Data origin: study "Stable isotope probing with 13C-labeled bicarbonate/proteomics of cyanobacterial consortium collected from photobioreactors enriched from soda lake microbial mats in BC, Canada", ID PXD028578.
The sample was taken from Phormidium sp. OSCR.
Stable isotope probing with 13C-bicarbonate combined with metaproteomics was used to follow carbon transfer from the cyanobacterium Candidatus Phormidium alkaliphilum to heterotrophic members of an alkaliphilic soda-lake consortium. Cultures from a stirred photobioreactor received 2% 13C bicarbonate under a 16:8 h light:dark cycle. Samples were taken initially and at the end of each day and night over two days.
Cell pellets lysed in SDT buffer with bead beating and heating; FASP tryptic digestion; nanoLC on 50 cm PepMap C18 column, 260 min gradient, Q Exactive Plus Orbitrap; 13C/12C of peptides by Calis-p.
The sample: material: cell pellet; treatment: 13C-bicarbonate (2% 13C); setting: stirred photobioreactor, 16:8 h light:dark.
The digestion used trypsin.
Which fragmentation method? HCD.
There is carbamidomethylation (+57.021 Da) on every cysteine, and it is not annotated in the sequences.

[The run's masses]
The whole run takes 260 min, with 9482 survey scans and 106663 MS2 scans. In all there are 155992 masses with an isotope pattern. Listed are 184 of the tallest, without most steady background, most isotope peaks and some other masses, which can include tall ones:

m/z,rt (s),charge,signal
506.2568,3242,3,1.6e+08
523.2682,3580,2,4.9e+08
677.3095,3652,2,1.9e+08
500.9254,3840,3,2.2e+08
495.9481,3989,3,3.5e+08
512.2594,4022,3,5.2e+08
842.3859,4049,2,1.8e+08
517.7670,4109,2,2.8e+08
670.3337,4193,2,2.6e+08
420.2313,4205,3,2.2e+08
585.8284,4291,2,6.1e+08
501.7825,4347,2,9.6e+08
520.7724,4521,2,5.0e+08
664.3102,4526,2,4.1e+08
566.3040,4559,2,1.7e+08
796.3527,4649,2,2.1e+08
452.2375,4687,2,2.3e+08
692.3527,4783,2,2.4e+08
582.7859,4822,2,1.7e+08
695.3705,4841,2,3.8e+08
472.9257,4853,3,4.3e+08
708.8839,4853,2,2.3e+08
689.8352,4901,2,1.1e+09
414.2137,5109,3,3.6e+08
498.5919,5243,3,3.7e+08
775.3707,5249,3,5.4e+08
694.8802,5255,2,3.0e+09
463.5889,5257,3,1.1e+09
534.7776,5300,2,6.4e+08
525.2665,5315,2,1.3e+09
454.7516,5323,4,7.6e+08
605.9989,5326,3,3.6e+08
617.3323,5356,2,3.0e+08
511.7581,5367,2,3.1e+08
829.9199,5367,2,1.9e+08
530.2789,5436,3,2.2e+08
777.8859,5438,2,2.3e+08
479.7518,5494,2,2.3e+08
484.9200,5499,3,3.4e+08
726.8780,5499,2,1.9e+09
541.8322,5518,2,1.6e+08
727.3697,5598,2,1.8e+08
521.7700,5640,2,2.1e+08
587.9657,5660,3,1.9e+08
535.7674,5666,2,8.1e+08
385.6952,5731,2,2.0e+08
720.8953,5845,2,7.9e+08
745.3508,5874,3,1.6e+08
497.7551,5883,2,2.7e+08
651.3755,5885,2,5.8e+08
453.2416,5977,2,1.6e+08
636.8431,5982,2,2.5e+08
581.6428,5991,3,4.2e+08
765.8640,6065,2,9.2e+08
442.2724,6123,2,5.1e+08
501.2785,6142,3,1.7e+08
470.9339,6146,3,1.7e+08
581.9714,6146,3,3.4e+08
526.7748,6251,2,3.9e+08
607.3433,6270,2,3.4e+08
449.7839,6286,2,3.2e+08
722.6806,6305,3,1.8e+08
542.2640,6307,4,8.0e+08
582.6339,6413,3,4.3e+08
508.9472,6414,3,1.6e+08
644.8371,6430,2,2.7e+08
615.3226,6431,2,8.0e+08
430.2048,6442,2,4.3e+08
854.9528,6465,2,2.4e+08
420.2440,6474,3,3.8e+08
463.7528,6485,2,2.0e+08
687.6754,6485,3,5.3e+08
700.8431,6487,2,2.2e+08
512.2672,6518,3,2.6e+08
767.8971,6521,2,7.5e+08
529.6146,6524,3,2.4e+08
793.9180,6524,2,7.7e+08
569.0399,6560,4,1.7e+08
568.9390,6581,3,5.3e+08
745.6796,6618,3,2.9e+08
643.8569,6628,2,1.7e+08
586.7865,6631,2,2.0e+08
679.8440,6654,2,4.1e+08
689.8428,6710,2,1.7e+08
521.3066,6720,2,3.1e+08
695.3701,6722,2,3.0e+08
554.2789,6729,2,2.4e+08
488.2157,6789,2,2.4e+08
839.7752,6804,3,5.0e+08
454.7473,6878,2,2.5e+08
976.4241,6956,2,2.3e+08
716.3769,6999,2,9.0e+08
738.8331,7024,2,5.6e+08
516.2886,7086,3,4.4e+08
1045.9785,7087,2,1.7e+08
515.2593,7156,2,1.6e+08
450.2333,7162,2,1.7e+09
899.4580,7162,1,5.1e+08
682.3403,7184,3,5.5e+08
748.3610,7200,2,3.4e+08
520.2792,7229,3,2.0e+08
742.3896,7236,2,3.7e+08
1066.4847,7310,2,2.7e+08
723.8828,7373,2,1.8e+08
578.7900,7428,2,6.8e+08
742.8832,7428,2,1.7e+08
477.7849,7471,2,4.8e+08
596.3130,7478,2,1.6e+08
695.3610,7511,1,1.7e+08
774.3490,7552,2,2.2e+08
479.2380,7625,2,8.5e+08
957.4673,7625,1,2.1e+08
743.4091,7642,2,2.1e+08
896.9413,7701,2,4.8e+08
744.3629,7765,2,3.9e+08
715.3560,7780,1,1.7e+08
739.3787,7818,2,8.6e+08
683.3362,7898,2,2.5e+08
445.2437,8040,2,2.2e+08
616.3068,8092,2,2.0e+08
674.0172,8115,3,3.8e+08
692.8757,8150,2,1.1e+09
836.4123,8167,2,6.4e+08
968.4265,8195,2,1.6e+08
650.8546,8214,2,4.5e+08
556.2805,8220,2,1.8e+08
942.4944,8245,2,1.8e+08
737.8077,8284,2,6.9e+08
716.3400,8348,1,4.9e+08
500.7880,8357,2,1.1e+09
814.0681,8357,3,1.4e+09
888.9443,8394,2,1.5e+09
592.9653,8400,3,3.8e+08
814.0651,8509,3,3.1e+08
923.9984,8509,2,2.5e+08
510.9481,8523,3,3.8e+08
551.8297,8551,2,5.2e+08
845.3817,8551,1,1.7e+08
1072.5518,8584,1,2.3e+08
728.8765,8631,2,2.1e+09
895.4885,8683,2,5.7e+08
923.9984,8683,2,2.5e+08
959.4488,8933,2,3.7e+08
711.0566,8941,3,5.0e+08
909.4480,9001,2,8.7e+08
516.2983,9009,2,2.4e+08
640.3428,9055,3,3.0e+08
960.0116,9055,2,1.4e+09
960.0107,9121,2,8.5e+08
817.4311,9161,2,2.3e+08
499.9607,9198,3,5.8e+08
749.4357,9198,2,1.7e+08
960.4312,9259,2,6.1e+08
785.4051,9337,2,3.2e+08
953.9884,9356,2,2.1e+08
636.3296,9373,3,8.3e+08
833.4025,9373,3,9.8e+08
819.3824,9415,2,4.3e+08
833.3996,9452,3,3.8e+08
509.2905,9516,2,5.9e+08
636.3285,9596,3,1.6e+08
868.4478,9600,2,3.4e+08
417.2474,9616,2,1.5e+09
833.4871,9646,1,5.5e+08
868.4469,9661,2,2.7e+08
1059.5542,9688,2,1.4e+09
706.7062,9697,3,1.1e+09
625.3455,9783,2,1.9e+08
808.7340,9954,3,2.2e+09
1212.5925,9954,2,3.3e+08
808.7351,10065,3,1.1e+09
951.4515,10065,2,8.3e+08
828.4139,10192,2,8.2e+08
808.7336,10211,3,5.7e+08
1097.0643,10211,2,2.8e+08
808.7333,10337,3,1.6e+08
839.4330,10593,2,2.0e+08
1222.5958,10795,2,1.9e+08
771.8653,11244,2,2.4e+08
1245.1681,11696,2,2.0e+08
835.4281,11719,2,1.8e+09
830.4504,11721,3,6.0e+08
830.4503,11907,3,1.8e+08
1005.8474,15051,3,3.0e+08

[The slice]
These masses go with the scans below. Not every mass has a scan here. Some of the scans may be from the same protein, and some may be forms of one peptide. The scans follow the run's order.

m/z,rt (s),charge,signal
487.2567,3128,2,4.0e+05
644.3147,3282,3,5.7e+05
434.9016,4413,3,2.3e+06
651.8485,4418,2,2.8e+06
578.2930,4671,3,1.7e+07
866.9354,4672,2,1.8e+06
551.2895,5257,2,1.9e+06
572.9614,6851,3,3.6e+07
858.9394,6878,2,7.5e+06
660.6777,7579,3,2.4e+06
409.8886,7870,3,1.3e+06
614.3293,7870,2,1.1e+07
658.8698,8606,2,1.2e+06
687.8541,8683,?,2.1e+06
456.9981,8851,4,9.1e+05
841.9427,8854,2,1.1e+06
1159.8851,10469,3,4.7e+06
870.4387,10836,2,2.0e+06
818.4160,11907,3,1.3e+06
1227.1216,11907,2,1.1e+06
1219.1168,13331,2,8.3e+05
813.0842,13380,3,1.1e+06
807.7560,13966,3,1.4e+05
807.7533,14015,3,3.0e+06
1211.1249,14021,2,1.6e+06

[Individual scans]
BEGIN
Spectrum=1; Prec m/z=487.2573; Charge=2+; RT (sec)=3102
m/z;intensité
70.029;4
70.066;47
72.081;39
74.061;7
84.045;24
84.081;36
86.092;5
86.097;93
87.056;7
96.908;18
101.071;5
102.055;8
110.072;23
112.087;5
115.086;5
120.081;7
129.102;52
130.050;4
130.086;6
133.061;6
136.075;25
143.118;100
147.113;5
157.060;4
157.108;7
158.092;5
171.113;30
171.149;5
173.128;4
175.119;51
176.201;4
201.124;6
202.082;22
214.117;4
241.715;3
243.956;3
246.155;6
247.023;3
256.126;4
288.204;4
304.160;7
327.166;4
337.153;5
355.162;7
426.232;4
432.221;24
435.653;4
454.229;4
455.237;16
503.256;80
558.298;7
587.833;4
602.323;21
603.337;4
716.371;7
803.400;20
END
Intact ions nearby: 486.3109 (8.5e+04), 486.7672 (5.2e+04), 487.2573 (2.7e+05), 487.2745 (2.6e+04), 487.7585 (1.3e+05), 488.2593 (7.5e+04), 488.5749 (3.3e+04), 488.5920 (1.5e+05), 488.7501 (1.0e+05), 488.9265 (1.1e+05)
Potential peptides:
1. GLSNVAQER | 0.99
Annotated peaks: 175.119 (y1 +R); 304.160 (y2 +E); 432.221 (y3 +Q); 503.256 (y4 +A); 602.323 (y5 +V); 716.371 (y6 +N); 803.400 (y7 +S); 171.113 (b2 +GL); 157.108 (y1-H2O); 158.092 (y1-NH3); 355.162 (b4-NH3); 454.229 (b5-NH3); 143.118 (a2); 173.128 (int. LS-CO); 201.124 (int. LS); 202.082 (int. SN); 214.117 (int. NV); 72.081 (imm V); 84.045 (imm E-H2O); 86.097 (imm L/I); 87.056 (imm N); 101.071 (imm Q); 102.055 (imm E); 112.087 (imm R-NH3)

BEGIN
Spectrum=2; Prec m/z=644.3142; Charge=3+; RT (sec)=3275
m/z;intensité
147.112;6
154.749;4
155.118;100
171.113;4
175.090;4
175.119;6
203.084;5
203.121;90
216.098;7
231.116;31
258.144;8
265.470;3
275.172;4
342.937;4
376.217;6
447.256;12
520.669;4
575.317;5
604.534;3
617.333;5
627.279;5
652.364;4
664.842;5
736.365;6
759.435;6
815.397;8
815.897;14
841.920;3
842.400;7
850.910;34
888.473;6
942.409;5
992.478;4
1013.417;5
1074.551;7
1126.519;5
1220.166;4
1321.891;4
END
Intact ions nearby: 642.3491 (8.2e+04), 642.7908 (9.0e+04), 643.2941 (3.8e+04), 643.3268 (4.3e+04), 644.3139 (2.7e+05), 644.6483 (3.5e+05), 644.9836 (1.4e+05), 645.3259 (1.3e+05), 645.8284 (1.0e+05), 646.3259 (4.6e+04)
Potential peptides:
1. VMAGTGSNSTHEAIQATQK | 0.99
Annotated peaks: 147.112 (y1 +K); 275.172 (y2 +Q); 376.217 (y3 +T); 447.256 (y4 +A); 575.317 (y5 +Q); 759.435 (y7 +AI); 888.473 (y8 +E); 736.365 (y14^2); 815.397 (y16^2 +GT); 850.910 (y17^2 +A); 231.116 (b2 +VM); 258.144 (y2-NH3); 841.920 (y17-H2O^2); 842.400 (y17-NH3^2); 203.121 (a2); 175.090 (int. MA-CO); 203.084 (int. MA); 216.098 (int. GTG); 815.897 (y16^2 iso1)

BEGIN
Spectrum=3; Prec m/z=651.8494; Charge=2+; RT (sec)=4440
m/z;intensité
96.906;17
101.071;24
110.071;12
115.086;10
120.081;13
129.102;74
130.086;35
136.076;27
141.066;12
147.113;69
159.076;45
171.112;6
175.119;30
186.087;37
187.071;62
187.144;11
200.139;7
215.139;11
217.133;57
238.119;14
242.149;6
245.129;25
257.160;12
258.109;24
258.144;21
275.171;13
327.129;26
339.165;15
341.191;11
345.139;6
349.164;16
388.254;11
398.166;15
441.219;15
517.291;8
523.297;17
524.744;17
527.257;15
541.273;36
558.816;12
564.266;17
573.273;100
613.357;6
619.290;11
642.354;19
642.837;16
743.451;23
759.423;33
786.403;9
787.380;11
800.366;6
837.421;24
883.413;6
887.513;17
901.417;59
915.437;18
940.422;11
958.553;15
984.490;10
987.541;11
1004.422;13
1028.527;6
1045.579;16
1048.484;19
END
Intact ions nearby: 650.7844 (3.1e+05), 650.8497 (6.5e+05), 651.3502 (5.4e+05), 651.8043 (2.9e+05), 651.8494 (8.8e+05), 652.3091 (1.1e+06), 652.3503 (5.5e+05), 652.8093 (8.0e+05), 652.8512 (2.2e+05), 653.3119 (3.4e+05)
Potential peptides:
1. DAASAKLEELQK | 0.99
Annotated peaks: 147.113 (y1 +K); 275.171 (y2 +Q); 388.254 (y3 +L); 517.291 (y4 +E); 759.423 (y6 +LE); 887.513 (y7 +K); 958.553 (y8 +A); 1045.579 (y9 +S); 523.297 (y9^2); 558.816 (y10^2 +A); 187.071 (b2 +DA); 258.109 (b3 +A); 345.139 (b4 +S); 786.403 (b8); 915.437 (b9 +E); 1028.527 (b10 +L); 129.102 (y1-H2O); 130.086 (y1-NH3); 257.160 (y2-H2O); 258.144 (y2-NH3); 327.129 (b4-H2O); 398.166 (b5-H2O); 159.076 (a2); 642.837 (parent-H2O^2); 101.071 (imm Q)

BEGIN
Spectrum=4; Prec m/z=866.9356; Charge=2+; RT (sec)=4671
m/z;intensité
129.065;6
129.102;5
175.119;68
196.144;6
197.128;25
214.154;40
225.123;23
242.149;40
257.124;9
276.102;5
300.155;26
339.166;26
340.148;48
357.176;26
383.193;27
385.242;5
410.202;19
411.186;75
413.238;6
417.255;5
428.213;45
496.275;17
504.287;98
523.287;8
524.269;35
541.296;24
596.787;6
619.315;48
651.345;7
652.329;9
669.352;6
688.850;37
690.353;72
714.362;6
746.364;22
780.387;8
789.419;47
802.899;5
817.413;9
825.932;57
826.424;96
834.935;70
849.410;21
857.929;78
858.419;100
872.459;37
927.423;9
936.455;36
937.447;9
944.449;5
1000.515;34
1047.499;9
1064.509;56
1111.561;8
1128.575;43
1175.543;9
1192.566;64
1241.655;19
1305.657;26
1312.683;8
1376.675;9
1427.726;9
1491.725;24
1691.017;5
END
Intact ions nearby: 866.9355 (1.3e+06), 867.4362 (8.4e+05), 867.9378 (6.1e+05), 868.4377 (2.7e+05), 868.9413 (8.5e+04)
Potential peptides:
1. QLDALQQM[Oxidation]VADSNKR | 0.99
Annotated peaks: 175.119 (y1 +R); 417.255 (y3 +NK); 504.287 (y4 +S); 619.315 (y5 +D); 690.353 (y6 +A); 789.419 (y7 +V); 936.455 (y8 +M[Oxidation]); 1064.509 (y9 +Q); 1192.566 (y10 +Q); 596.787 (y10^2); 1305.657 (y11 +L); 1376.675 (y12 +A); 688.850 (y12^2); 1491.725 (y13 +D); 746.364 (y13^2); 802.899 (y14^2 +L); 242.149 (b2 +QL); 357.176 (b3 +D); 428.213 (b4 +A); 541.296 (b5 +L); 669.352 (b6 +Q); 944.449 (b8 +QM[Oxidation]); 872.459 (y8-CH4SO); 1000.515 (y9-CH4SO); 1047.499 (y9-NH3); 1128.575 (y10-CH4SO); 1175.543 (y10-NH3); 1241.655 (y11-CH4SO); 1427.726 (y13-CH4SO); 714.362 (y13-CH4SO^2); 225.123 (b2-NH3); 339.166 (b3-H2O); 340.148 (b3-NH3); 410.202 (b4-H2O); 411.186 (b4-NH3); 523.287 (b5-H2O); 524.269 (b5-NH3); 651.345 (b6-H2O); 652.329 (b6-NH3); 780.387 (b7-NH3); 927.423 (b8-NH3); 214.154 (a2); 834.935 (parent-CH4SO^2); 857.929 (parent-H2O^2); 858.419 (parent-NH3^2); 257.124 (int. QQ); 276.102 (int. QM[Oxidation]); 300.155 (int. LDA); 413.238 (int. LDAL)

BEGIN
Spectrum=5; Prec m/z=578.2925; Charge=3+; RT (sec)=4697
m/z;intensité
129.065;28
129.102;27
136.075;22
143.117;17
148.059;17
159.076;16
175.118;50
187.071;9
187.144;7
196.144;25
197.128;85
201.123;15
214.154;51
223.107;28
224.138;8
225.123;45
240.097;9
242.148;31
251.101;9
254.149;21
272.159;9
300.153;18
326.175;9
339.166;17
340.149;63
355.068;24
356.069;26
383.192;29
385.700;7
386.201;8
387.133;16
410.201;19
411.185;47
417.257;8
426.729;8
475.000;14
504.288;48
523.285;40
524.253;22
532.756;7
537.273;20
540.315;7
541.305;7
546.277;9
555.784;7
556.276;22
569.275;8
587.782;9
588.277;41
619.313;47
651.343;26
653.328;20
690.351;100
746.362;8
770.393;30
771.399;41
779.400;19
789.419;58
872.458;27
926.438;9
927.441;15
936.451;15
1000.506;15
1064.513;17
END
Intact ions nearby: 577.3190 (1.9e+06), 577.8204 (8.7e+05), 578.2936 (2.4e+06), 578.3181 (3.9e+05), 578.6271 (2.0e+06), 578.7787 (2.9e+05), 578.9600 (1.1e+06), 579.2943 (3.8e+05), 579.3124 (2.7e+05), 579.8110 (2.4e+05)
The same neutral mass as scan 4, at another charge and at about the same time. Shared peaks include that scan's y3, y4, y5, y6, y7, y8, y9 and y13^2.
Potential peptides:
1. QLDALQQM[Oxidation]VADSNKR | 0.99
Annotated peaks: 175.118 (y1 +R); 417.257 (y3 +NK); 504.288 (y4 +S); 619.313 (y5 +D); 690.351 (y6 +A); 789.419 (y7 +V); 936.451 (y8 +M[Oxidation]); 1064.513 (y9 +Q); 532.756 (y9^2); 653.328 (y11^2 +LQ); 746.362 (y13^2 +DA); 242.148 (b2 +QL); 771.399 (y7-H2O); 872.458 (y8-CH4SO); 524.253 (y9-NH3^2); 587.782 (y10-H2O^2); 588.277 (y10-NH3^2); 224.138 (b2-H2O); 225.123 (b2-NH3); 339.166 (b3-H2O); 340.149 (b3-NH3); 410.201 (b4-H2O); 411.185 (b4-NH3); 523.285 (b5-H2O); 651.343 (b6-H2O); 779.400 (b7-H2O); 926.438 (b8-H2O); 214.154 (a2); 159.076 (int. DA-CO); 187.071 (int. DA); 300.153 (int. LDA)

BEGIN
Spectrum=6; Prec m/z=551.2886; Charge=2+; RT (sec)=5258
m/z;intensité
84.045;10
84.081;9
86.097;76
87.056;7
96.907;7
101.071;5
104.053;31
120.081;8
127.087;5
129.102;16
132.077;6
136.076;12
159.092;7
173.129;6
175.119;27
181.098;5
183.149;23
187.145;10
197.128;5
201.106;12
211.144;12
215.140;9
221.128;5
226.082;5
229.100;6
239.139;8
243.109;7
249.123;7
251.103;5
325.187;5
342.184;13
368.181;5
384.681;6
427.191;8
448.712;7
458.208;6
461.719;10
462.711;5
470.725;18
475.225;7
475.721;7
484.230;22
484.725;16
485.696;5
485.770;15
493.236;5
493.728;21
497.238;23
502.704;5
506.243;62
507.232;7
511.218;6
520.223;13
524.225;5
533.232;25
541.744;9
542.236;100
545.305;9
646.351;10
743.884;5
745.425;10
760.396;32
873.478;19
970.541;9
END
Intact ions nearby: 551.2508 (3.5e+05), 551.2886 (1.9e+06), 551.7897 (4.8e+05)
Potential peptides:
1. MPLNTLQER | 0.99
Annotated peaks: 175.119 (y1 +R); 545.305 (y4 +LQE); 646.351 (y5 +T); 760.396 (y6 +N); 873.478 (y7 +L); 970.541 (y8 +P); 485.770 (y8^2); 229.100 (b2 +MP); 342.184 (b3 +L); 201.106 (a2); 325.187 (int. PLN); 84.045 (imm E-H2O); 86.097 (imm L/I); 87.056 (imm N); 101.071 (imm Q); 104.053 (imm M)

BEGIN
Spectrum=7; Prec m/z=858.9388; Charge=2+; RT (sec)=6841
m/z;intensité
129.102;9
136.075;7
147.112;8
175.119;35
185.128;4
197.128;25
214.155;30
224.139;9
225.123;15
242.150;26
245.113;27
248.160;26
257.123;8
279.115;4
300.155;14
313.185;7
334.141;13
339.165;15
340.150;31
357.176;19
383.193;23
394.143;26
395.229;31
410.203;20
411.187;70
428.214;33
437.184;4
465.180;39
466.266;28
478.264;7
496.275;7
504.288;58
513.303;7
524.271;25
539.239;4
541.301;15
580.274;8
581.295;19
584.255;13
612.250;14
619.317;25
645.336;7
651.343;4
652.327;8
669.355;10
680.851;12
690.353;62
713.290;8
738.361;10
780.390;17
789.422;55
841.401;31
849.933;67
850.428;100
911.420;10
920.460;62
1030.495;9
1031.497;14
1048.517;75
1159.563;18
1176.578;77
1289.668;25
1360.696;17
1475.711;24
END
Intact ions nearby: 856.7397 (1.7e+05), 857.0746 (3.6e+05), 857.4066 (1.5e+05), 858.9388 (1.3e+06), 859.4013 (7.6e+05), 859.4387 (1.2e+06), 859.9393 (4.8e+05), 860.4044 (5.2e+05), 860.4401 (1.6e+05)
Compared with scan 5, this peptide measures about 15.99 Da lighter. Shared peaks include scan 5's b2, y1, y4, y5, y6 and y7. Shifted by that mass, divided by the ion's charge: scan 5's y8 to 920.460, y9 to 1048.517, y11^2 to 645.336, y13^2 to 738.361.
Potential peptides:
1. QLDALQQMVADSNKR | 0.99
Annotated peaks: 175.119 (y1 +R); 504.288 (y4 +SNK); 619.317 (y5 +D); 690.353 (y6 +A); 789.422 (y7 +V); 920.460 (y8 +M); 1048.517 (y9 +Q); 1176.578 (y10 +Q); 1289.668 (y11 +L); 645.336 (y11^2); 1360.696 (y12 +A); 680.851 (y12^2); 1475.711 (y13 +D); 738.361 (y13^2); 242.150 (b2 +QL); 357.176 (b3 +D); 428.214 (b4 +A); 541.301 (b5 +L); 669.355 (b6 +Q); 1031.497 (y9-NH3); 1159.563 (y10-NH3); 580.274 (y10-NH3^2); 224.139 (b2-H2O); 225.123 (b2-NH3); 339.165 (b3-H2O); 340.150 (b3-NH3); 410.203 (b4-H2O); 411.187 (b4-NH3); 524.271 (b5-NH3); 651.343 (b6-H2O); 652.327 (b6-NH3); 780.390 (b7-NH3); 911.420 (b8-NH3); 214.155 (a2); 513.303 (a5); 849.933 (parent-H2O^2); 850.428 (parent-NH3^2); 185.128 (int. AL); 257.123 (int. QQ); 300.155 (int. LDA); 313.185 (int. ALQ)

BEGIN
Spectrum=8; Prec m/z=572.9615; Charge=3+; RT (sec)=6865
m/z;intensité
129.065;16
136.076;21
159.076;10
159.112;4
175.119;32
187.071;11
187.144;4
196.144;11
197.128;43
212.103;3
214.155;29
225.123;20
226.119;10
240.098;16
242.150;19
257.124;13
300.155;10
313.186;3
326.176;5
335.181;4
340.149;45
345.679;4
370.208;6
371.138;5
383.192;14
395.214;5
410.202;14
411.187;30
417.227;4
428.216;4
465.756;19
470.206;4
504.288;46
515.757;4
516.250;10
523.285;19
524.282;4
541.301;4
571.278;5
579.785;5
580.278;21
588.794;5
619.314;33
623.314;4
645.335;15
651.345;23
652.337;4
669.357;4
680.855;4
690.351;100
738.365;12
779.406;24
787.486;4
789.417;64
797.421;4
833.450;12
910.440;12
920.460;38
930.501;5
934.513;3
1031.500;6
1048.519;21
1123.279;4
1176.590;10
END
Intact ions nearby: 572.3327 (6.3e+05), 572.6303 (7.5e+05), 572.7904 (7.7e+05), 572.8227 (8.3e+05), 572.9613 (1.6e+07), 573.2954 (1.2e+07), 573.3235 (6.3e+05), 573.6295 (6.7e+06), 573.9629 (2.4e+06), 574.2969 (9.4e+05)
The same neutral mass as scan 7, at another charge and at about the same time. Shared peaks include that scan's y6, y7, y8, y9, y10, y11^2, y12^2 and y13^2.
Potential peptides:
1. QLDALQQMVADSNKR | 0.99
Annotated peaks: 175.119 (y1 +R); 504.288 (y4 +SNK); 619.314 (y5 +D); 690.351 (y6 +A); 345.679 (y6^2); 789.417 (y7 +V); 395.214 (y7^2); 920.460 (y8 +M); 1048.519 (y9 +Q); 1176.590 (y10 +Q); 588.794 (y10^2); 645.335 (y11^2 +L); 680.855 (y12^2 +A); 738.365 (y13^2 +D); 242.150 (b2 +QL); 428.216 (b4 +DA); 541.301 (b5 +L); 669.357 (b6 +Q); 797.421 (b7 +Q); 1031.500 (y9-NH3); 515.757 (y9-H2O^2); 516.250 (y9-NH3^2); 579.785 (y10-H2O^2); 580.278 (y10-NH3^2); 225.123 (b2-NH3); 340.149 (b3-NH3); 410.202 (b4-H2O); 411.187 (b4-NH3); 523.285 (b5-H2O); 651.345 (b6-H2O); 652.337 (b6-NH3); 779.406 (b7-H2O); 910.440 (b8-H2O); 214.155 (a2); 159.076 (int. DA-CO); 187.071 (int. DA); 257.124 (int. QQ); 300.155 (int. LDA); 313.186 (int. ALQ); 370.208 (int. LQQ)

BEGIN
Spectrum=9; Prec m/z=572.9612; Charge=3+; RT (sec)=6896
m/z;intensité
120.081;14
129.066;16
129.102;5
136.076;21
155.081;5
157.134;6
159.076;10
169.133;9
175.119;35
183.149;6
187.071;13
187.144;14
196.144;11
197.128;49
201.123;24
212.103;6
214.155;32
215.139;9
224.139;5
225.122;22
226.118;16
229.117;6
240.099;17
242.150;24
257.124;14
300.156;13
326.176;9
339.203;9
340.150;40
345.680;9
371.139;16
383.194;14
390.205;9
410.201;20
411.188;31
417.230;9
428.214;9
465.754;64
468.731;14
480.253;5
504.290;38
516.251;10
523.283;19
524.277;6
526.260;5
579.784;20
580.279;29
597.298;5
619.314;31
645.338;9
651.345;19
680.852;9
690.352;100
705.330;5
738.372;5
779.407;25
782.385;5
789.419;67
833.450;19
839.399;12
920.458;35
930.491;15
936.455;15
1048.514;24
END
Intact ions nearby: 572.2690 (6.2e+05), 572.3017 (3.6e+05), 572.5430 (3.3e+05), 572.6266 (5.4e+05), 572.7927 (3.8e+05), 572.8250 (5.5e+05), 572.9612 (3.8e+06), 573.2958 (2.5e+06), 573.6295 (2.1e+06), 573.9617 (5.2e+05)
Same precursor as scan 8. Shared peaks include that scan's y6, y6^2, y7, y8, y9, y11^2, y12^2 and y13^2.
Potential peptides:
1. QLDALQQMVADSNKR | 0.99
Annotated peaks: 175.119 (y1 +R); 504.290 (y4 +SNK); 619.314 (y5 +D); 690.352 (y6 +A); 345.680 (y6^2); 789.419 (y7 +V); 920.458 (y8 +M); 1048.514 (y9 +Q); 645.338 (y11^2 +LQ); 680.852 (y12^2 +A); 738.372 (y13^2 +D); 242.150 (b2 +QL); 428.214 (b4 +DA); 516.251 (y9-NH3^2); 579.784 (y10-H2O^2); 580.279 (y10-NH3^2); 224.139 (b2-H2O); 225.122 (b2-NH3); 340.150 (b3-NH3); 410.201 (b4-H2O); 411.188 (b4-NH3); 523.283 (b5-H2O); 524.277 (b5-NH3); 651.345 (b6-H2O); 779.407 (b7-H2O); 214.155 (a2); 159.076 (int. DA-CO); 187.071 (int. DA); 201.123 (int. LD-CO); 229.117 (int. LD); 257.124 (int. QQ); 300.156 (int. LDA)

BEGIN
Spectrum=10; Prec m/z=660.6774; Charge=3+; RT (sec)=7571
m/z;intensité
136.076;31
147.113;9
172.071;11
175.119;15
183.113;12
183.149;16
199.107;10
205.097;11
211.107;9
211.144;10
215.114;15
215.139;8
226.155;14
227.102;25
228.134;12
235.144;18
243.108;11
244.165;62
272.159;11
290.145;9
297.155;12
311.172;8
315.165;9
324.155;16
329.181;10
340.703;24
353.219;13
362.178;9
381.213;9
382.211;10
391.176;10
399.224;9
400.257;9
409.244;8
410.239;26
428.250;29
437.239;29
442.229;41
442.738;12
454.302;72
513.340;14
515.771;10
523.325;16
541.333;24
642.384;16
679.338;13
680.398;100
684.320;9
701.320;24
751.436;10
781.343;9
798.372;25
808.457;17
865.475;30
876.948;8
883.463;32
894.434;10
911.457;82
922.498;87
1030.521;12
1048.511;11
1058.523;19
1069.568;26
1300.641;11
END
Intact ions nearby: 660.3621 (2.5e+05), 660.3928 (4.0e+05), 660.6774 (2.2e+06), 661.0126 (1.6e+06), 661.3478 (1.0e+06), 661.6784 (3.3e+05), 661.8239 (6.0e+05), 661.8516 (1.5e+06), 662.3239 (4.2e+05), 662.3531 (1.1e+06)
Potential peptides:
1. LNSDRDPLFGGGAPEPLPK | 0.99
Annotated peaks: 147.113 (y1 +K); 244.165 (y2 +P); 454.302 (y4 +PL); 680.398 (y6 +PE); 340.703 (y6^2); 751.436 (y7 +A); 808.457 (y8 +G); 865.475 (y9 +G); 922.498 (y10 +G); 1069.568 (y11 +F); 876.948 (y17^2); 228.134 (b2 +LN); 315.165 (b3 +S); 701.320 (b6 +DRD); 798.372 (b7 +P); 911.457 (b8 +L); 1058.523 (b9 +F); 226.155 (y2-H2O); 211.107 (b2-NH3); 297.155 (b3-H2O); 781.343 (b7-NH3); 391.176 (b7-NH3^2); 894.434 (b8-NH3); 883.463 (a8); 172.071 (int. GGG); 183.149 (int. PL-CO); 199.107 (int. PE-CO); 205.097 (int. FG); 211.144 (int. PL); 227.102 (int. PE); 243.108 (int. GGGA); 324.155 (int. PEP); 437.239 (int. PEPL)

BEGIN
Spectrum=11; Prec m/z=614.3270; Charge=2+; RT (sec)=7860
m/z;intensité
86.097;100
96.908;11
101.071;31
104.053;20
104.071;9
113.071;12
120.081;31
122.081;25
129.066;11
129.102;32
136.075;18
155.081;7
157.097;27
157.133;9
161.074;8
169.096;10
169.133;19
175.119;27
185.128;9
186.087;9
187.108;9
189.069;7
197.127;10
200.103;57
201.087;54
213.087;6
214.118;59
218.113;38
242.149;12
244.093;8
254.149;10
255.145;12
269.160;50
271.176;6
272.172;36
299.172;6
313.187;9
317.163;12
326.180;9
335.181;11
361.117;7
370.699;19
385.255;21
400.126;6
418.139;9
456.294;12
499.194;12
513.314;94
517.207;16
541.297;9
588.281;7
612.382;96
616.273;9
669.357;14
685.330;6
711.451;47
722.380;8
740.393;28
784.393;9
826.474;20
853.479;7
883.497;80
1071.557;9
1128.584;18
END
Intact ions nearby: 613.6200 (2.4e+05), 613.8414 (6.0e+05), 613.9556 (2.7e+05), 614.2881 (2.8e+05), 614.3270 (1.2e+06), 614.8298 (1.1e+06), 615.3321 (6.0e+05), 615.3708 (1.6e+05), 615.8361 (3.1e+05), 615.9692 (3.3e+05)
Potential peptides:
1. VGGMGDVVGALPR | 0.99
Annotated peaks: 175.119 (y1 +R); 272.172 (y2 +P); 385.255 (y3 +L); 456.294 (y4 +A); 513.314 (y5 +G); 612.382 (y6 +V); 711.451 (y7 +V); 826.474 (y8 +D); 883.497 (y9 +G); 1071.557 (y11 +GM); 1128.584 (y12 +G); 157.097 (b2 +VG); 214.118 (b3 +G); 517.207 (b6 +MGD); 616.273 (b7 +V); 255.145 (y2-NH3); 499.194 (b6-H2O); 129.102 (a2); 588.281 (a7); 101.071 (int. GA-CO); 129.066 (int. GA); 157.133 (int. AL-CO); 161.074 (int. GM-CO); 185.128 (int. AL); 189.069 (int. GM); 242.149 (int. GAL); 361.117 (int. GMGD); 86.097 (imm L/I); 104.053 (imm M)

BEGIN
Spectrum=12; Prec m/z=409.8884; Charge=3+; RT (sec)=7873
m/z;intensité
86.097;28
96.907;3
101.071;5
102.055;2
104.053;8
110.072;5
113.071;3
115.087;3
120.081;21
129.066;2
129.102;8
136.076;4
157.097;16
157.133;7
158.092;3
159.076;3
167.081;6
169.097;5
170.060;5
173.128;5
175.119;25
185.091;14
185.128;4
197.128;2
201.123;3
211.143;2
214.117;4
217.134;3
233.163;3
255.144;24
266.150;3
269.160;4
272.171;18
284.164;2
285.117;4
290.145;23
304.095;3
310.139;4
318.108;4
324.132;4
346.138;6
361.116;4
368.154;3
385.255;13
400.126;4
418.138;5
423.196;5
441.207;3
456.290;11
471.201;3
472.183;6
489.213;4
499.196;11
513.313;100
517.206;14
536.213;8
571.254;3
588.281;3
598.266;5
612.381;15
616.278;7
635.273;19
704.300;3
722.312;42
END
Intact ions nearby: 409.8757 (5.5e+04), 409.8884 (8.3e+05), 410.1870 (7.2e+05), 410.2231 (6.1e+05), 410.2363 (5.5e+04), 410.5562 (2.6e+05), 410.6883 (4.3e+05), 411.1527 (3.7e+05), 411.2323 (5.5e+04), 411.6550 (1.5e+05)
Same neutral mass as scan 11, in a different charge state and at about the same time. Shared peaks include that scan's b6, b7, y1, y2, y3, y4, y5 and y6.
Potential peptides:
1. VGGMGDVVGALPR | 0.99
Annotated peaks: 175.119 (y1 +R); 272.171 (y2 +P); 385.255 (y3 +L); 456.290 (y4 +A); 513.313 (y5 +G); 612.381 (y6 +V); 157.097 (b2 +VG); 214.117 (b3 +G); 517.206 (b6 +MGD); 616.278 (b7 +V); 158.092 (y1-NH3); 255.144 (y2-NH3); 499.196 (b6-H2O); 598.266 (b7-H2O); 129.102 (a2); 489.213 (a6); 588.281 (a7); 101.071 (int. GA-CO); 129.066 (int. GA); 157.133 (int. AL-CO); 185.128 (int. AL); 211.143 (int. LP); 304.095 (int. MGD); 361.116 (int. GMGD); 86.097 (imm L/I); 104.053 (imm M)

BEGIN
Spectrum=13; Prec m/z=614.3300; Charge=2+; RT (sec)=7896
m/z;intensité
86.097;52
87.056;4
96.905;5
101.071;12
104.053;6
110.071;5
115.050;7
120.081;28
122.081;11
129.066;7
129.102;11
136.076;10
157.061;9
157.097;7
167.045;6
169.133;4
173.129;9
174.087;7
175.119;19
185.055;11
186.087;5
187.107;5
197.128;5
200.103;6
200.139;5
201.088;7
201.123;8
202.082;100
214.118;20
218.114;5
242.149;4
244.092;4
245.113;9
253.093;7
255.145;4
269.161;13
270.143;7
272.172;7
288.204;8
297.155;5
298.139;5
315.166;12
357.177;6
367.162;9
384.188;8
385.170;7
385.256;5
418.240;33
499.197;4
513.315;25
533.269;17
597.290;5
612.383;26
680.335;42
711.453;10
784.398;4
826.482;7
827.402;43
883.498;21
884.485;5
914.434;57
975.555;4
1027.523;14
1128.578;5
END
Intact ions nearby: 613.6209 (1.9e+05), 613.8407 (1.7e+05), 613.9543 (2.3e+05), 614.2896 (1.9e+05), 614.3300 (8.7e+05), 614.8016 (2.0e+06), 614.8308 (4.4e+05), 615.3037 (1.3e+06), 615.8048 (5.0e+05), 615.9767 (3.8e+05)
Same neutral mass as scan 12, at another charge and at about the same time. Recurring here: that scan's b2, b3, y1, y2, y3, y5 and y6.
Potential peptides:
1. VGGMGDVVGALPR | 0.99
Annotated peaks: 175.119 (y1 +R); 272.172 (y2 +P); 385.256 (y3 +L); 513.315 (y5 +GA); 612.383 (y6 +V); 711.453 (y7 +V); 826.482 (y8 +D); 883.498 (y9 +G); 1128.578 (y12 +GGM); 157.097 (b2 +VG); 214.118 (b3 +G); 255.145 (y2-NH3); 499.197 (b6-H2O); 129.102 (a2); 242.149 (int. GAL); 86.097 (imm L/I); 104.053 (imm M)

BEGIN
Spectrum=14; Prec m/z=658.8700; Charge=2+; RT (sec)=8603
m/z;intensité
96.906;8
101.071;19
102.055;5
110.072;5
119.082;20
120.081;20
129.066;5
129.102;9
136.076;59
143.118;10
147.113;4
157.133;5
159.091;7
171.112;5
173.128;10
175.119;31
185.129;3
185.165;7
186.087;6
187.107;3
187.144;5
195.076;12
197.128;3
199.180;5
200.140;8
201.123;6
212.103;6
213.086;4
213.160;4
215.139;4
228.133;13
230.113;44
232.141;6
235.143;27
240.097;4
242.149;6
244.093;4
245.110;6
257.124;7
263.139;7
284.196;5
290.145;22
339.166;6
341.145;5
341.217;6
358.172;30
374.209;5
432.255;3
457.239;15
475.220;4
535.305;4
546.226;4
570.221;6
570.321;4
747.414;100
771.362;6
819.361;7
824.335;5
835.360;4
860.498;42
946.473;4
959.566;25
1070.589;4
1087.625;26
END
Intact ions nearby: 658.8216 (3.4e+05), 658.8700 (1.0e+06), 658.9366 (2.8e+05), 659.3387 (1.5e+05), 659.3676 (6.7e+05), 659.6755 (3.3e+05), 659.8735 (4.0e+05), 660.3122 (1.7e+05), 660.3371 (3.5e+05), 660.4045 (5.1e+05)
Potential peptides:
1. TQQVLPFASIGR | 0.99
Annotated peaks: 175.119 (y1 +R); 232.141 (y2 +G); 432.255 (y4 +SI); 747.414 (y7 +PFA); 374.209 (y7^2); 860.498 (y8 +L); 959.566 (y9 +V); 1087.625 (y10 +Q); 230.113 (b2 +TQ); 358.172 (b3 +Q); 457.239 (b4 +V); 570.321 (b5 +L); 1070.589 (y10-NH3); 535.305 (y10-H2O^2); 212.103 (b2-H2O); 213.086 (b2-NH3); 341.145 (b3-NH3); 143.118 (int. IG-CO); 171.112 (int. IG); 173.128 (int. SI-CO); 185.165 (int. VL-CO); 200.140 (int. QV-CO); 201.123 (int. SI); 213.160 (int. VL); 228.133 (int. QV); 257.124 (int. QQ); 341.217 (int. QVL); 101.071 (imm Q); 120.081 (imm F)

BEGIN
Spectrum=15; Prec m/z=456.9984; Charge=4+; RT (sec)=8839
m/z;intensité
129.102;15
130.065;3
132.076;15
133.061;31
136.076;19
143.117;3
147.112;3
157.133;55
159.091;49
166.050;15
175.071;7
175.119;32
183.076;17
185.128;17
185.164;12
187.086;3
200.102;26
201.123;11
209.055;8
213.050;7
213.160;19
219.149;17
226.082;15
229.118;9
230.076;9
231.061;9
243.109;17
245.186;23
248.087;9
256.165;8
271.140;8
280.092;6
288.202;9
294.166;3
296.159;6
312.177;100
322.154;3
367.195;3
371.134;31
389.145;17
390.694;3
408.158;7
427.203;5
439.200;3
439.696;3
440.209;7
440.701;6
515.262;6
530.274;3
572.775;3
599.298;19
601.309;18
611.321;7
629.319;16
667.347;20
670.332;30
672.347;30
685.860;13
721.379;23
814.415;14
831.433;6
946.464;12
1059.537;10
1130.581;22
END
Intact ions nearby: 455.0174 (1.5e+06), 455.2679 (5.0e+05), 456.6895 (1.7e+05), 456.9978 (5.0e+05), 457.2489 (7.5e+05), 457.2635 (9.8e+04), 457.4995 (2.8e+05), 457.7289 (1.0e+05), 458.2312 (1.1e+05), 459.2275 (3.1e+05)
Potential peptides:
1. AQAIALLDRFDALDHR | 0.99
Annotated peaks: 175.119 (y1 +R); 312.177 (y2 +H); 427.203 (y3 +D); 611.321 (y5 +AL); 515.262 (y8^2 +RFD); 572.775 (y9^2 +D); 629.319 (y10^2 +L); 685.860 (y11^2 +L); 721.379 (y12^2 +A); 200.102 (b2 +AQ); 271.140 (b3 +A); 294.166 (y2-H2O); 183.076 (b2-NH3); 367.195 (b4-NH3); 256.165 (int. AIA)

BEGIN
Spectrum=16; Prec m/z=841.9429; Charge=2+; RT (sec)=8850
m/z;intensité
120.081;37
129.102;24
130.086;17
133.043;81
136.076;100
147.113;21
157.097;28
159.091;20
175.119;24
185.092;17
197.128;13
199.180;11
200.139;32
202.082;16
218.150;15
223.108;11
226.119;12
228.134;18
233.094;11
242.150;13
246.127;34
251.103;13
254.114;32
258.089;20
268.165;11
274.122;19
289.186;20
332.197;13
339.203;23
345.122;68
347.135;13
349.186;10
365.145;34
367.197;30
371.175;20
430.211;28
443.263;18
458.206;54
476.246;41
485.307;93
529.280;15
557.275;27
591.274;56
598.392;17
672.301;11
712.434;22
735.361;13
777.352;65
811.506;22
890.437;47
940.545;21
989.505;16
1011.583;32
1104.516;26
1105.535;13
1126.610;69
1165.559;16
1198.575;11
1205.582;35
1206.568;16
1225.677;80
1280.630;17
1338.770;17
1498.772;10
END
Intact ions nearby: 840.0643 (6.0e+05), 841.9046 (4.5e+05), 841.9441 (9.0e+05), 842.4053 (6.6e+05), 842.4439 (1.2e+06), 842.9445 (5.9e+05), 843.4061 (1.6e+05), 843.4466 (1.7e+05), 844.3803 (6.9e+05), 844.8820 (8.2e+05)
Potential peptides:
1. SPCIVDAEVNLPVAAK | 0.99
Annotated peaks: 147.113 (y1 +K); 218.150 (y2 +A); 289.186 (y3 +A); 485.307 (y5 +PV); 598.392 (y6 +L); 712.434 (y7 +N); 811.506 (y8 +V); 940.545 (y9 +E); 1011.583 (y10 +A); 1126.610 (y11 +D); 1225.677 (y12 +V); 1338.770 (y13 +I); 185.092 (b2 +SP); 345.122 (b3 +C); 458.206 (b4 +I); 557.275 (b5 +V); 672.301 (b6 +D); 1198.575 (b11); 129.102 (y1-H2O); 130.086 (y1-NH3); 200.139 (y2-H2O); 157.097 (a2); 430.211 (a4); 529.280 (a5); 242.150 (int. VAA); 268.165 (int. PVA); 339.203 (int. PVAA); 371.175 (int. PCI); 133.043 (imm C(cam))

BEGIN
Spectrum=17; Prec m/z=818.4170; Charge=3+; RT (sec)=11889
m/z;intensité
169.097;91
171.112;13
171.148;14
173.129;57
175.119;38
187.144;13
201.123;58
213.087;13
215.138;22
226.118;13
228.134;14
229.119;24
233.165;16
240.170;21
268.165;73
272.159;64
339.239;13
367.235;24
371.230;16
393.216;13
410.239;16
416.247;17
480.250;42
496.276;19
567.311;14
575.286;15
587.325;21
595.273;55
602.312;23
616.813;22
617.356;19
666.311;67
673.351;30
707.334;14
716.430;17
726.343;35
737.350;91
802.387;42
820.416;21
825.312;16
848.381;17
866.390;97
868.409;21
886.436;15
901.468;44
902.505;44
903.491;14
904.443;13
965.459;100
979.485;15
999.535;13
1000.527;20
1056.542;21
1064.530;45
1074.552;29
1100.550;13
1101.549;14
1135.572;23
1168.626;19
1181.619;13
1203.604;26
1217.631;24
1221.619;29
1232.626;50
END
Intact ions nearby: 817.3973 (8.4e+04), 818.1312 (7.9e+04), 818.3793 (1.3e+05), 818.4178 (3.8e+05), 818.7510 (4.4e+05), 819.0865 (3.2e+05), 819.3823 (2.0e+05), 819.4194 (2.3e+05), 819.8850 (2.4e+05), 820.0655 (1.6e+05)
Potential peptides:
1. SIAVGM[Oxidation]VETLGFPAVVEAADSM[Oxidation]VK | 0.99
Annotated peaks: 393.216 (y3 +M[Oxidation]VK); 480.250 (y4 +S); 595.273 (y5 +D); 666.311 (y6 +A); 737.350 (y7 +A); 866.390 (y8 +E); 965.459 (y9 +V); 1064.530 (y10 +V); 1135.572 (y11 +A); 1232.626 (y12 +P); 616.813 (y12^2); 201.123 (b2 +SI); 272.159 (b3 +A); 371.230 (b4 +V); 575.286 (b6 +GM[Oxidation]); 904.443 (b9 +VET); 1074.552 (b11 +LG); 1221.619 (b12 +F); 416.247 (y4-CH4SO); 602.312 (y6-CH4SO); 673.351 (y7-CH4SO); 848.381 (y8-H2O); 901.468 (y9-CH4SO); 1000.527 (y10-CH4SO); 1168.626 (y12-CH4SO); 410.239 (b5-H2O); 886.436 (b9-H2O); 1056.542 (b11-H2O); 1203.604 (b12-H2O); 173.129 (a2); 169.097 (int. PA); 171.112 (int. AV); 187.144 (int. TL-CO); 215.138 (int. TL); 228.134 (int. AVG); 229.119 (int. VE); 268.165 (int. PAV); 367.235 (int. PAVV); 496.276 (int. PAVVE); 567.311 (int. PAVVEA)

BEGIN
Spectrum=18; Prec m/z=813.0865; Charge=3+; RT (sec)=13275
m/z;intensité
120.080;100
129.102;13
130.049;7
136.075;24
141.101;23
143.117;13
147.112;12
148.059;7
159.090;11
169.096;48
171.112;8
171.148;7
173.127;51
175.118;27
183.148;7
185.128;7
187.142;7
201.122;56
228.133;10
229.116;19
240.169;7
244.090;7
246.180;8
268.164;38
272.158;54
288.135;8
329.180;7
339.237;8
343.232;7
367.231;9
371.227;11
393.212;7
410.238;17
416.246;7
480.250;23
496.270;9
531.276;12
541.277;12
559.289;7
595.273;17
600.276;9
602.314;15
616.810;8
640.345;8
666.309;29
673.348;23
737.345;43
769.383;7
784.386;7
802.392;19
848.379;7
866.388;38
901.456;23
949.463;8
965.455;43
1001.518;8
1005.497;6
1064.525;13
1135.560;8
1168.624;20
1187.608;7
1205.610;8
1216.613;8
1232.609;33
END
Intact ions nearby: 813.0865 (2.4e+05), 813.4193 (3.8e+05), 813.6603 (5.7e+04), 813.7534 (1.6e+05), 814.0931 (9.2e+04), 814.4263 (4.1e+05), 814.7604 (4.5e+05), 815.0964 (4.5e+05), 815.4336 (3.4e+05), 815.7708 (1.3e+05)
Against scan 17, this peptide measures about 15.99 Da lighter. The peaks in common include that scan's y6, y7, y8, y9, y10, y11, y12 and y12^2. Shifted by that mass: that scan's b6 to 559.289, b12 to 1205.610.
Potential peptides:
1. SIAVGMVETLGFPAVVEAADSM[Oxidation]VK | 0.99
Annotated peaks: 147.112 (y1 +K); 246.180 (y2 +V); 393.212 (y3 +M[Oxidation]); 480.250 (y4 +S); 595.273 (y5 +D); 666.309 (y6 +A); 737.345 (y7 +A); 866.388 (y8 +E); 965.455 (y9 +V); 1064.525 (y10 +V); 1135.560 (y11 +A); 1232.609 (y12 +P); 616.810 (y12^2); 1005.497 (y19^2); 201.122 (b2 +SI); 272.158 (b3 +A); 371.227 (b4 +V); 559.289 (b6 +GM); 1205.610 (b12); 129.102 (y1-H2O); 416.246 (y4-CH4SO); 531.276 (y5-CH4SO); 602.314 (y6-CH4SO); 673.348 (y7-CH4SO); 802.392 (y8-CH4SO); 848.379 (y8-H2O); 901.456 (y9-CH4SO); 410.238 (b5-H2O); 541.277 (b6-H2O); 640.345 (b7-H2O); 769.383 (b8-H2O); 1187.608 (b12-H2O); 173.127 (a2); 343.232 (a4); 141.101 (int. PA-CO); 143.117 (int. AV-CO); 169.096 (int. PA); 171.112 (int. AV); 185.128 (int. IA); 228.133 (int. AVG); 229.116 (int. VE); 268.164 (int. PAV); 288.135 (int. VGM); 367.231 (int. PAVV); 496.270 (int. PAVVE); 120.080 (imm F)

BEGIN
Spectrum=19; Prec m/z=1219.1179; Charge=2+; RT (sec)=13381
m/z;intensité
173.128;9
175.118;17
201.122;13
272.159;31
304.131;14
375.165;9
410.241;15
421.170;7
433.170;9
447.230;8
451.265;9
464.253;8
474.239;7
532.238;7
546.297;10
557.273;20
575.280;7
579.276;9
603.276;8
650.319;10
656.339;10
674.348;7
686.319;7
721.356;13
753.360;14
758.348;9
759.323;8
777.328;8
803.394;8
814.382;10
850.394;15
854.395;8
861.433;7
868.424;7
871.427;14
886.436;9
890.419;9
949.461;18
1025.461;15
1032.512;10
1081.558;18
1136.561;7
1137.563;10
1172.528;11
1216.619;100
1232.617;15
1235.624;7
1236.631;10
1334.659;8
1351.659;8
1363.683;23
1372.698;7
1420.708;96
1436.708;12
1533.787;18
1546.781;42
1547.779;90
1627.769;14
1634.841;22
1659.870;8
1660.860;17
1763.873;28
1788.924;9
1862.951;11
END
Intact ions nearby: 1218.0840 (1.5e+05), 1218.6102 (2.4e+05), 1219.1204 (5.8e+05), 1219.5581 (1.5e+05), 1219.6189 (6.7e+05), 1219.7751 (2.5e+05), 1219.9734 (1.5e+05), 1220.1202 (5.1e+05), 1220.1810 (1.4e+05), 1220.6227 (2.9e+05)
Against scan 17, the neutral mass is about 16.01 Da lighter. Recurring here: that scan's b2, b3 and b6. Moved by the same mass: scan 17's y4 to 464.253, y5 to 579.276, y6 to 650.319, y7 to 721.356, y8 to 850.394.
Potential peptides:
1. SIAVGM[Oxidation]VETLGFPAVVEAADSMVK | 0.99
Annotated peaks: 464.253 (y4); 579.276 (y5 +D); 650.319 (y6 +A); 721.356 (y7 +A); 850.394 (y8 +E); 949.461 (y9 +V); 1216.619 (y12 +PAV); 1363.683 (y13 +F); 1420.708 (y14 +G); 1533.787 (y15 +L); 1634.841 (y16 +T); 1763.873 (y17 +E); 1862.951 (y18 +V); 201.122 (b2 +SI); 272.159 (b3 +A); 575.280 (b6 +VGM[Oxidation]); 674.348 (b7 +V); 803.394 (b8 +E); 447.230 (y4-NH3); 410.241 (b5-H2O); 557.273 (b6-H2O); 656.339 (b7-H2O); 886.436 (b9-H2O); 173.128 (a2); 304.131 (int. VGM[Oxidation]); 433.170 (int. GM[Oxidation]VE)

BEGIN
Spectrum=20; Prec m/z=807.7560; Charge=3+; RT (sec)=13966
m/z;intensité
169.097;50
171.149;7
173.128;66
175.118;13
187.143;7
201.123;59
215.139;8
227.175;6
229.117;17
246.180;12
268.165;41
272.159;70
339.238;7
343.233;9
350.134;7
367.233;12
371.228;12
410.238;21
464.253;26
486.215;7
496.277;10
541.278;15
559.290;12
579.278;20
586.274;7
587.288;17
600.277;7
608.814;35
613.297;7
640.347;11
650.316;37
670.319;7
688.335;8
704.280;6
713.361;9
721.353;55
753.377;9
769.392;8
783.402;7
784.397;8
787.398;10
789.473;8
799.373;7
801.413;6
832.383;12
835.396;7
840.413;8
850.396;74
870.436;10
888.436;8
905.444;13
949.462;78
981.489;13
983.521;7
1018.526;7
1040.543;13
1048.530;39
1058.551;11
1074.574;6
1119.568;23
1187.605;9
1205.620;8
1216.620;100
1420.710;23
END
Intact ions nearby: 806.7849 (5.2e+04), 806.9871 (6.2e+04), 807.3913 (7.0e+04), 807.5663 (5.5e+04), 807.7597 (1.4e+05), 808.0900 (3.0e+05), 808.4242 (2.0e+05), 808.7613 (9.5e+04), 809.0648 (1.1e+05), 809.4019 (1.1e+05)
Potential peptides:
1. SIAVGMVETLGFPAVVEAADAM[Oxidation]VK | 0.85
2. SIAVGMVETLGFPAVVEAADSMVK | 0.05
More than one peptide fits the precursor and some of the fragments.
Annotated peaks (first sequence): 246.180 (y2 +VK); 464.253 (y4 +AM[Oxidation]); 579.278 (y5 +D); 650.316 (y6 +A); 721.353 (y7 +A); 850.396 (y8 +E); 949.462 (y9 +V); 1048.530 (y10 +V); 1119.568 (y11 +A); 1216.620 (y12 +P); 608.814 (y12^2); 1420.710 (y14 +GF); 201.123 (b2 +SI); 272.159 (b3 +A); 371.228 (b4 +V); 559.290 (b6 +GM); 787.398 (b8 +VE); 1058.551 (b11 +TLG); 1205.620 (b12 +F); 832.383 (y8-H2O); 410.238 (b5-H2O); 541.278 (b6-H2O); 640.347 (b7-H2O); 769.392 (b8-H2O); 870.436 (b9-H2O); 983.521 (b10-H2O); 1040.543 (b11-H2O); 1187.605 (b12-H2O); 173.128 (a2); 343.233 (a4); 169.097 (int. PA); 187.143 (int. TL-CO); 215.139 (int. TL); 229.117 (int. VE); 268.165 (int. PAV); 367.233 (int. PAVV); 496.277 (int. PAVVE)

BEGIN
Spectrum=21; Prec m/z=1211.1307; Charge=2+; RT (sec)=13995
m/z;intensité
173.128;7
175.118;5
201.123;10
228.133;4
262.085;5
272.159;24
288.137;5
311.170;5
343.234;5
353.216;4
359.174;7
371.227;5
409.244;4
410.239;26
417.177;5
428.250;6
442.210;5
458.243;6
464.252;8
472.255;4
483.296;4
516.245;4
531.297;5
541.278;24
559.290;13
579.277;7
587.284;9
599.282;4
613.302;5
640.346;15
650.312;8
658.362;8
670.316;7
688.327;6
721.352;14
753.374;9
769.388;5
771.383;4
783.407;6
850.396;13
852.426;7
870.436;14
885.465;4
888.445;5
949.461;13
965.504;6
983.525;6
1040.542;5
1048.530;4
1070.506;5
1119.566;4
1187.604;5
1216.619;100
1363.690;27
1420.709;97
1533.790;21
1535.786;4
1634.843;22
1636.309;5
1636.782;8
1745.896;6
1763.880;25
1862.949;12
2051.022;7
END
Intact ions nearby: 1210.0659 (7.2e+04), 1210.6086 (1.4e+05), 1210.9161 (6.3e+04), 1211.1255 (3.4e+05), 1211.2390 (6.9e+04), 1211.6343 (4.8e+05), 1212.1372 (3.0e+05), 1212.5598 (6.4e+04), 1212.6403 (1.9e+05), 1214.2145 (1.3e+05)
The same neutral mass as scan 20, in a different charge state and at about the same time. Recurring here: that scan's y6, y7, y8, y9, y10, y11, y12 and y14.
Potential peptides:
1. SIAVGMVETLGFPAVVEAADAM[Oxidation]VK | 0.85
2. SIAVGMVETLGFPAVVEAADSMVK | 0.05
More than one peptide fits the precursor and some of the fragments.
Annotated peaks (first sequence): 464.252 (y4); 579.277 (y5 +D); 650.312 (y6 +A); 721.352 (y7 +A); 850.396 (y8 +E); 949.461 (y9 +V); 1048.530 (y10 +V); 1119.566 (y11 +A); 1216.619 (y12 +P); 1363.690 (y13 +F); 1420.709 (y14 +G); 1533.790 (y15 +L); 1634.843 (y16 +T); 1763.880 (y17 +E); 1862.949 (y18 +V); 2051.022 (y20 +GM); 201.123 (b2 +SI); 272.159 (b3 +A); 371.227 (b4 +V); 428.250 (b5 +G); 559.290 (b6 +M); 658.362 (b7 +V); 888.445 (b9 +ET); 885.465 (y9-CH4SO); 353.216 (b4-H2O); 410.239 (b5-H2O); 541.278 (b6-H2O); 640.346 (b7-H2O); 769.388 (b8-H2O); 870.436 (b9-H2O); 983.525 (b10-H2O); 1040.542 (b11-H2O); 1187.604 (b12-H2O); 173.128 (a2); 343.234 (a4); 531.297 (a6); 228.133 (int. AVG); 288.137 (int. VGM); 359.174 (int. AVGM); 417.177 (int. GMVE)

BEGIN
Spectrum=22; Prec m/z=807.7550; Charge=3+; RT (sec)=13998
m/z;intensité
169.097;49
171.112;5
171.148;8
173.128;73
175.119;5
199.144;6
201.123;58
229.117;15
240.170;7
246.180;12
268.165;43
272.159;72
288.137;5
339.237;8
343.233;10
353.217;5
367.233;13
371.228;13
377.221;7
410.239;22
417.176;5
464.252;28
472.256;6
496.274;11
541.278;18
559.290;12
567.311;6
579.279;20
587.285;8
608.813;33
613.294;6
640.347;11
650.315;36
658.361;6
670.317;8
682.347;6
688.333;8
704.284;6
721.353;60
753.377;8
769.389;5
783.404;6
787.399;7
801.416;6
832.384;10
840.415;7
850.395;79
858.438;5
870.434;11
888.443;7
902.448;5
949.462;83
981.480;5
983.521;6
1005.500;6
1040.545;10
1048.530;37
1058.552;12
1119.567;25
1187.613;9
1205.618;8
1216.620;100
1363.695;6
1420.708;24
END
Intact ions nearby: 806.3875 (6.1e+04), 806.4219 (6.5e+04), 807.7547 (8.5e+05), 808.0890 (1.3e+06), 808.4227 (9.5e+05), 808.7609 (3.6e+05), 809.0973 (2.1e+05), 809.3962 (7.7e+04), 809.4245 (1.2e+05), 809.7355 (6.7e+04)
Compared with scan 19, the neutral mass is about 15.98 Da lighter. Shared peaks include that scan's y5, y6, y7, y8, y9, y12, y13 and y14. Shifted by that mass: that scan's b6 to 559.290, b7 to 658.361, b8 to 787.399.
Potential peptides:
1. SIAVGMVETLGFPAVVEAADSMVK | 0.95
Annotated peaks: 246.180 (y2 +VK); 377.221 (y3 +M); 464.252 (y4 +S); 579.279 (y5 +D); 650.315 (y6 +A); 721.353 (y7 +A); 850.395 (y8 +E); 949.462 (y9 +V); 1048.530 (y10 +V); 1119.567 (y11 +A); 1216.620 (y12 +P); 608.813 (y12^2); 1363.695 (y13 +F); 682.347 (y13^2); 1420.708 (y14 +G); 201.123 (b2 +SI); 272.159 (b3 +A); 371.228 (b4 +V); 559.290 (b6 +GM); 658.361 (b7 +V); 787.399 (b8 +E); 888.443 (b9 +T); 1058.552 (b11 +LG); 1205.618 (b12 +F); 832.384 (y8-H2O); 353.217 (b4-H2O); 410.239 (b5-H2O); 541.278 (b6-H2O); 640.347 (b7-H2O); 769.389 (b8-H2O); 870.434 (b9-H2O); 983.521 (b10-H2O); 1040.545 (b11-H2O); 1187.613 (b12-H2O); 173.128 (a2); 343.233 (a4); 169.097 (int. PA); 171.112 (int. AV); 171.148 (int. VV-CO); 199.144 (int. VV); 229.117 (int. VE); 268.165 (int. PAV); 288.137 (int. VGM); 367.233 (int. PAVV); 417.176 (int. GMVE); 496.274 (int. PAVVE); 567.311 (int. PAVVEA)

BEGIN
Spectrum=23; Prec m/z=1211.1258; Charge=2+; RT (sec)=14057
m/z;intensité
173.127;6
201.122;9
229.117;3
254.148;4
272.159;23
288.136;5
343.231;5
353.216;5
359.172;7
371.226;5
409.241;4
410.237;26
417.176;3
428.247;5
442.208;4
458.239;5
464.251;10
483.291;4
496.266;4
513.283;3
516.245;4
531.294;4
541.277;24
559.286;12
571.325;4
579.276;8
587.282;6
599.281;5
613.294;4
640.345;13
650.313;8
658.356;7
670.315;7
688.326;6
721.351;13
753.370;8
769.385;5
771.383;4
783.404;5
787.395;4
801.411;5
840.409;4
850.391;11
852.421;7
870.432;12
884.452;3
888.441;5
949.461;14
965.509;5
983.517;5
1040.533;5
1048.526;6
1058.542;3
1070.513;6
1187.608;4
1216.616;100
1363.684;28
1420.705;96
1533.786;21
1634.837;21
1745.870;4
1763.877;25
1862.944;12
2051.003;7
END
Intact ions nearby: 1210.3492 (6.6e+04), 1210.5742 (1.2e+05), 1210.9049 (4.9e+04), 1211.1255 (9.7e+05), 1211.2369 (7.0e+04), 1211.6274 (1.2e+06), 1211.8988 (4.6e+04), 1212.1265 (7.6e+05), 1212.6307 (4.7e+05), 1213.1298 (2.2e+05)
The same neutral mass as scan 22, at another charge. The peaks in common include that scan's y6, y7, y8, y9, y10, y12, y13 and y14.
Potential peptides:
1. SIAVGMVETLGFPAVVEAADSMVK | 0.80
2. SIAVGMVETLGFPAVVEAADAM[Oxidation]VK | 0.15
More than one peptide fits the precursor and some of the fragments.
Annotated peaks (first sequence): 464.251 (y4); 579.276 (y5 +D); 650.313 (y6 +A); 721.351 (y7 +A); 850.391 (y8 +E); 949.461 (y9 +V); 1048.526 (y10 +V); 1216.616 (y12 +PA); 1363.684 (y13 +F); 1420.705 (y14 +G); 1533.786 (y15 +L); 1634.837 (y16 +T); 1763.877 (y17 +E); 1862.944 (y18 +V); 2051.003 (y20 +GM); 201.122 (b2 +SI); 272.159 (b3 +A); 371.226 (b4 +V); 428.247 (b5 +G); 559.286 (b6 +M); 658.356 (b7 +V); 787.395 (b8 +E); 888.441 (b9 +T); 1058.542 (b11 +LG); 1745.870 (y17-H2O); 254.148 (b3-H2O); 353.216 (b4-H2O); 410.237 (b5-H2O); 541.277 (b6-H2O); 640.345 (b7-H2O); 769.385 (b8-H2O); 870.432 (b9-H2O); 983.517 (b10-H2O); 1040.533 (b11-H2O); 1187.608 (b12-H2O); 173.127 (a2); 343.231 (a4); 531.294 (a6); 229.117 (int. VE); 288.136 (int. VGM); 359.172 (int. AVGM); 417.176 (int. GMVE)

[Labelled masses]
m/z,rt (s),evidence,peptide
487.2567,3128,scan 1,GLSNVAQER
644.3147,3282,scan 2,VMAGTGSNSTHEAIQATQK
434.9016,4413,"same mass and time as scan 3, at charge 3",DAASAKLEELQK
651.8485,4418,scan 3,DAASAKLEELQK
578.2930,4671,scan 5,QLDALQQM[Oxidation]VADSNKR
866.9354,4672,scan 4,QLDALQQM[Oxidation]VADSNKR
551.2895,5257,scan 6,MPLNTLQER
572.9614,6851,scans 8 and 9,QLDALQQMVADSNKR
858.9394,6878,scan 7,QLDALQQMVADSNKR
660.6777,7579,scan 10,LNSDRDPLFGGGAPEPLPK
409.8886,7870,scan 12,VGGMGDVVGALPR
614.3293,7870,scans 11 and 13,VGGMGDVVGALPR
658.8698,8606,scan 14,TQQVLPFASIGR
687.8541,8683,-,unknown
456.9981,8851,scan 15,AQAIALLDRFDALDHR
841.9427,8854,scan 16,SPCIVDAEVNLPVAAK
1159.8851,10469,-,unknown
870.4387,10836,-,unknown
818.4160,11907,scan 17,SIAVGM[Oxidation]VETLGFPAVVEAADSM[Oxidation]VK
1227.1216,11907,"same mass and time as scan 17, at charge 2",SIAVGM[Oxidation]VETLGFPAVVEAADSM[Oxidation]VK
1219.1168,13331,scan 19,SIAVGM[Oxidation]VETLGFPAVVEAADSMVK
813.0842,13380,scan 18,SIAVGMVETLGFPAVVEAADSM[Oxidation]VK
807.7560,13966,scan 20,SIAVGMVETLGFPAVVEAADAM[Oxidation]VK
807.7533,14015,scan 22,SIAVGMVETLGFPAVVEAADSMVK
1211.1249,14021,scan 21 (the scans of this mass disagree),SIAVGMVETLGFPAVVEAADAM[Oxidation]VK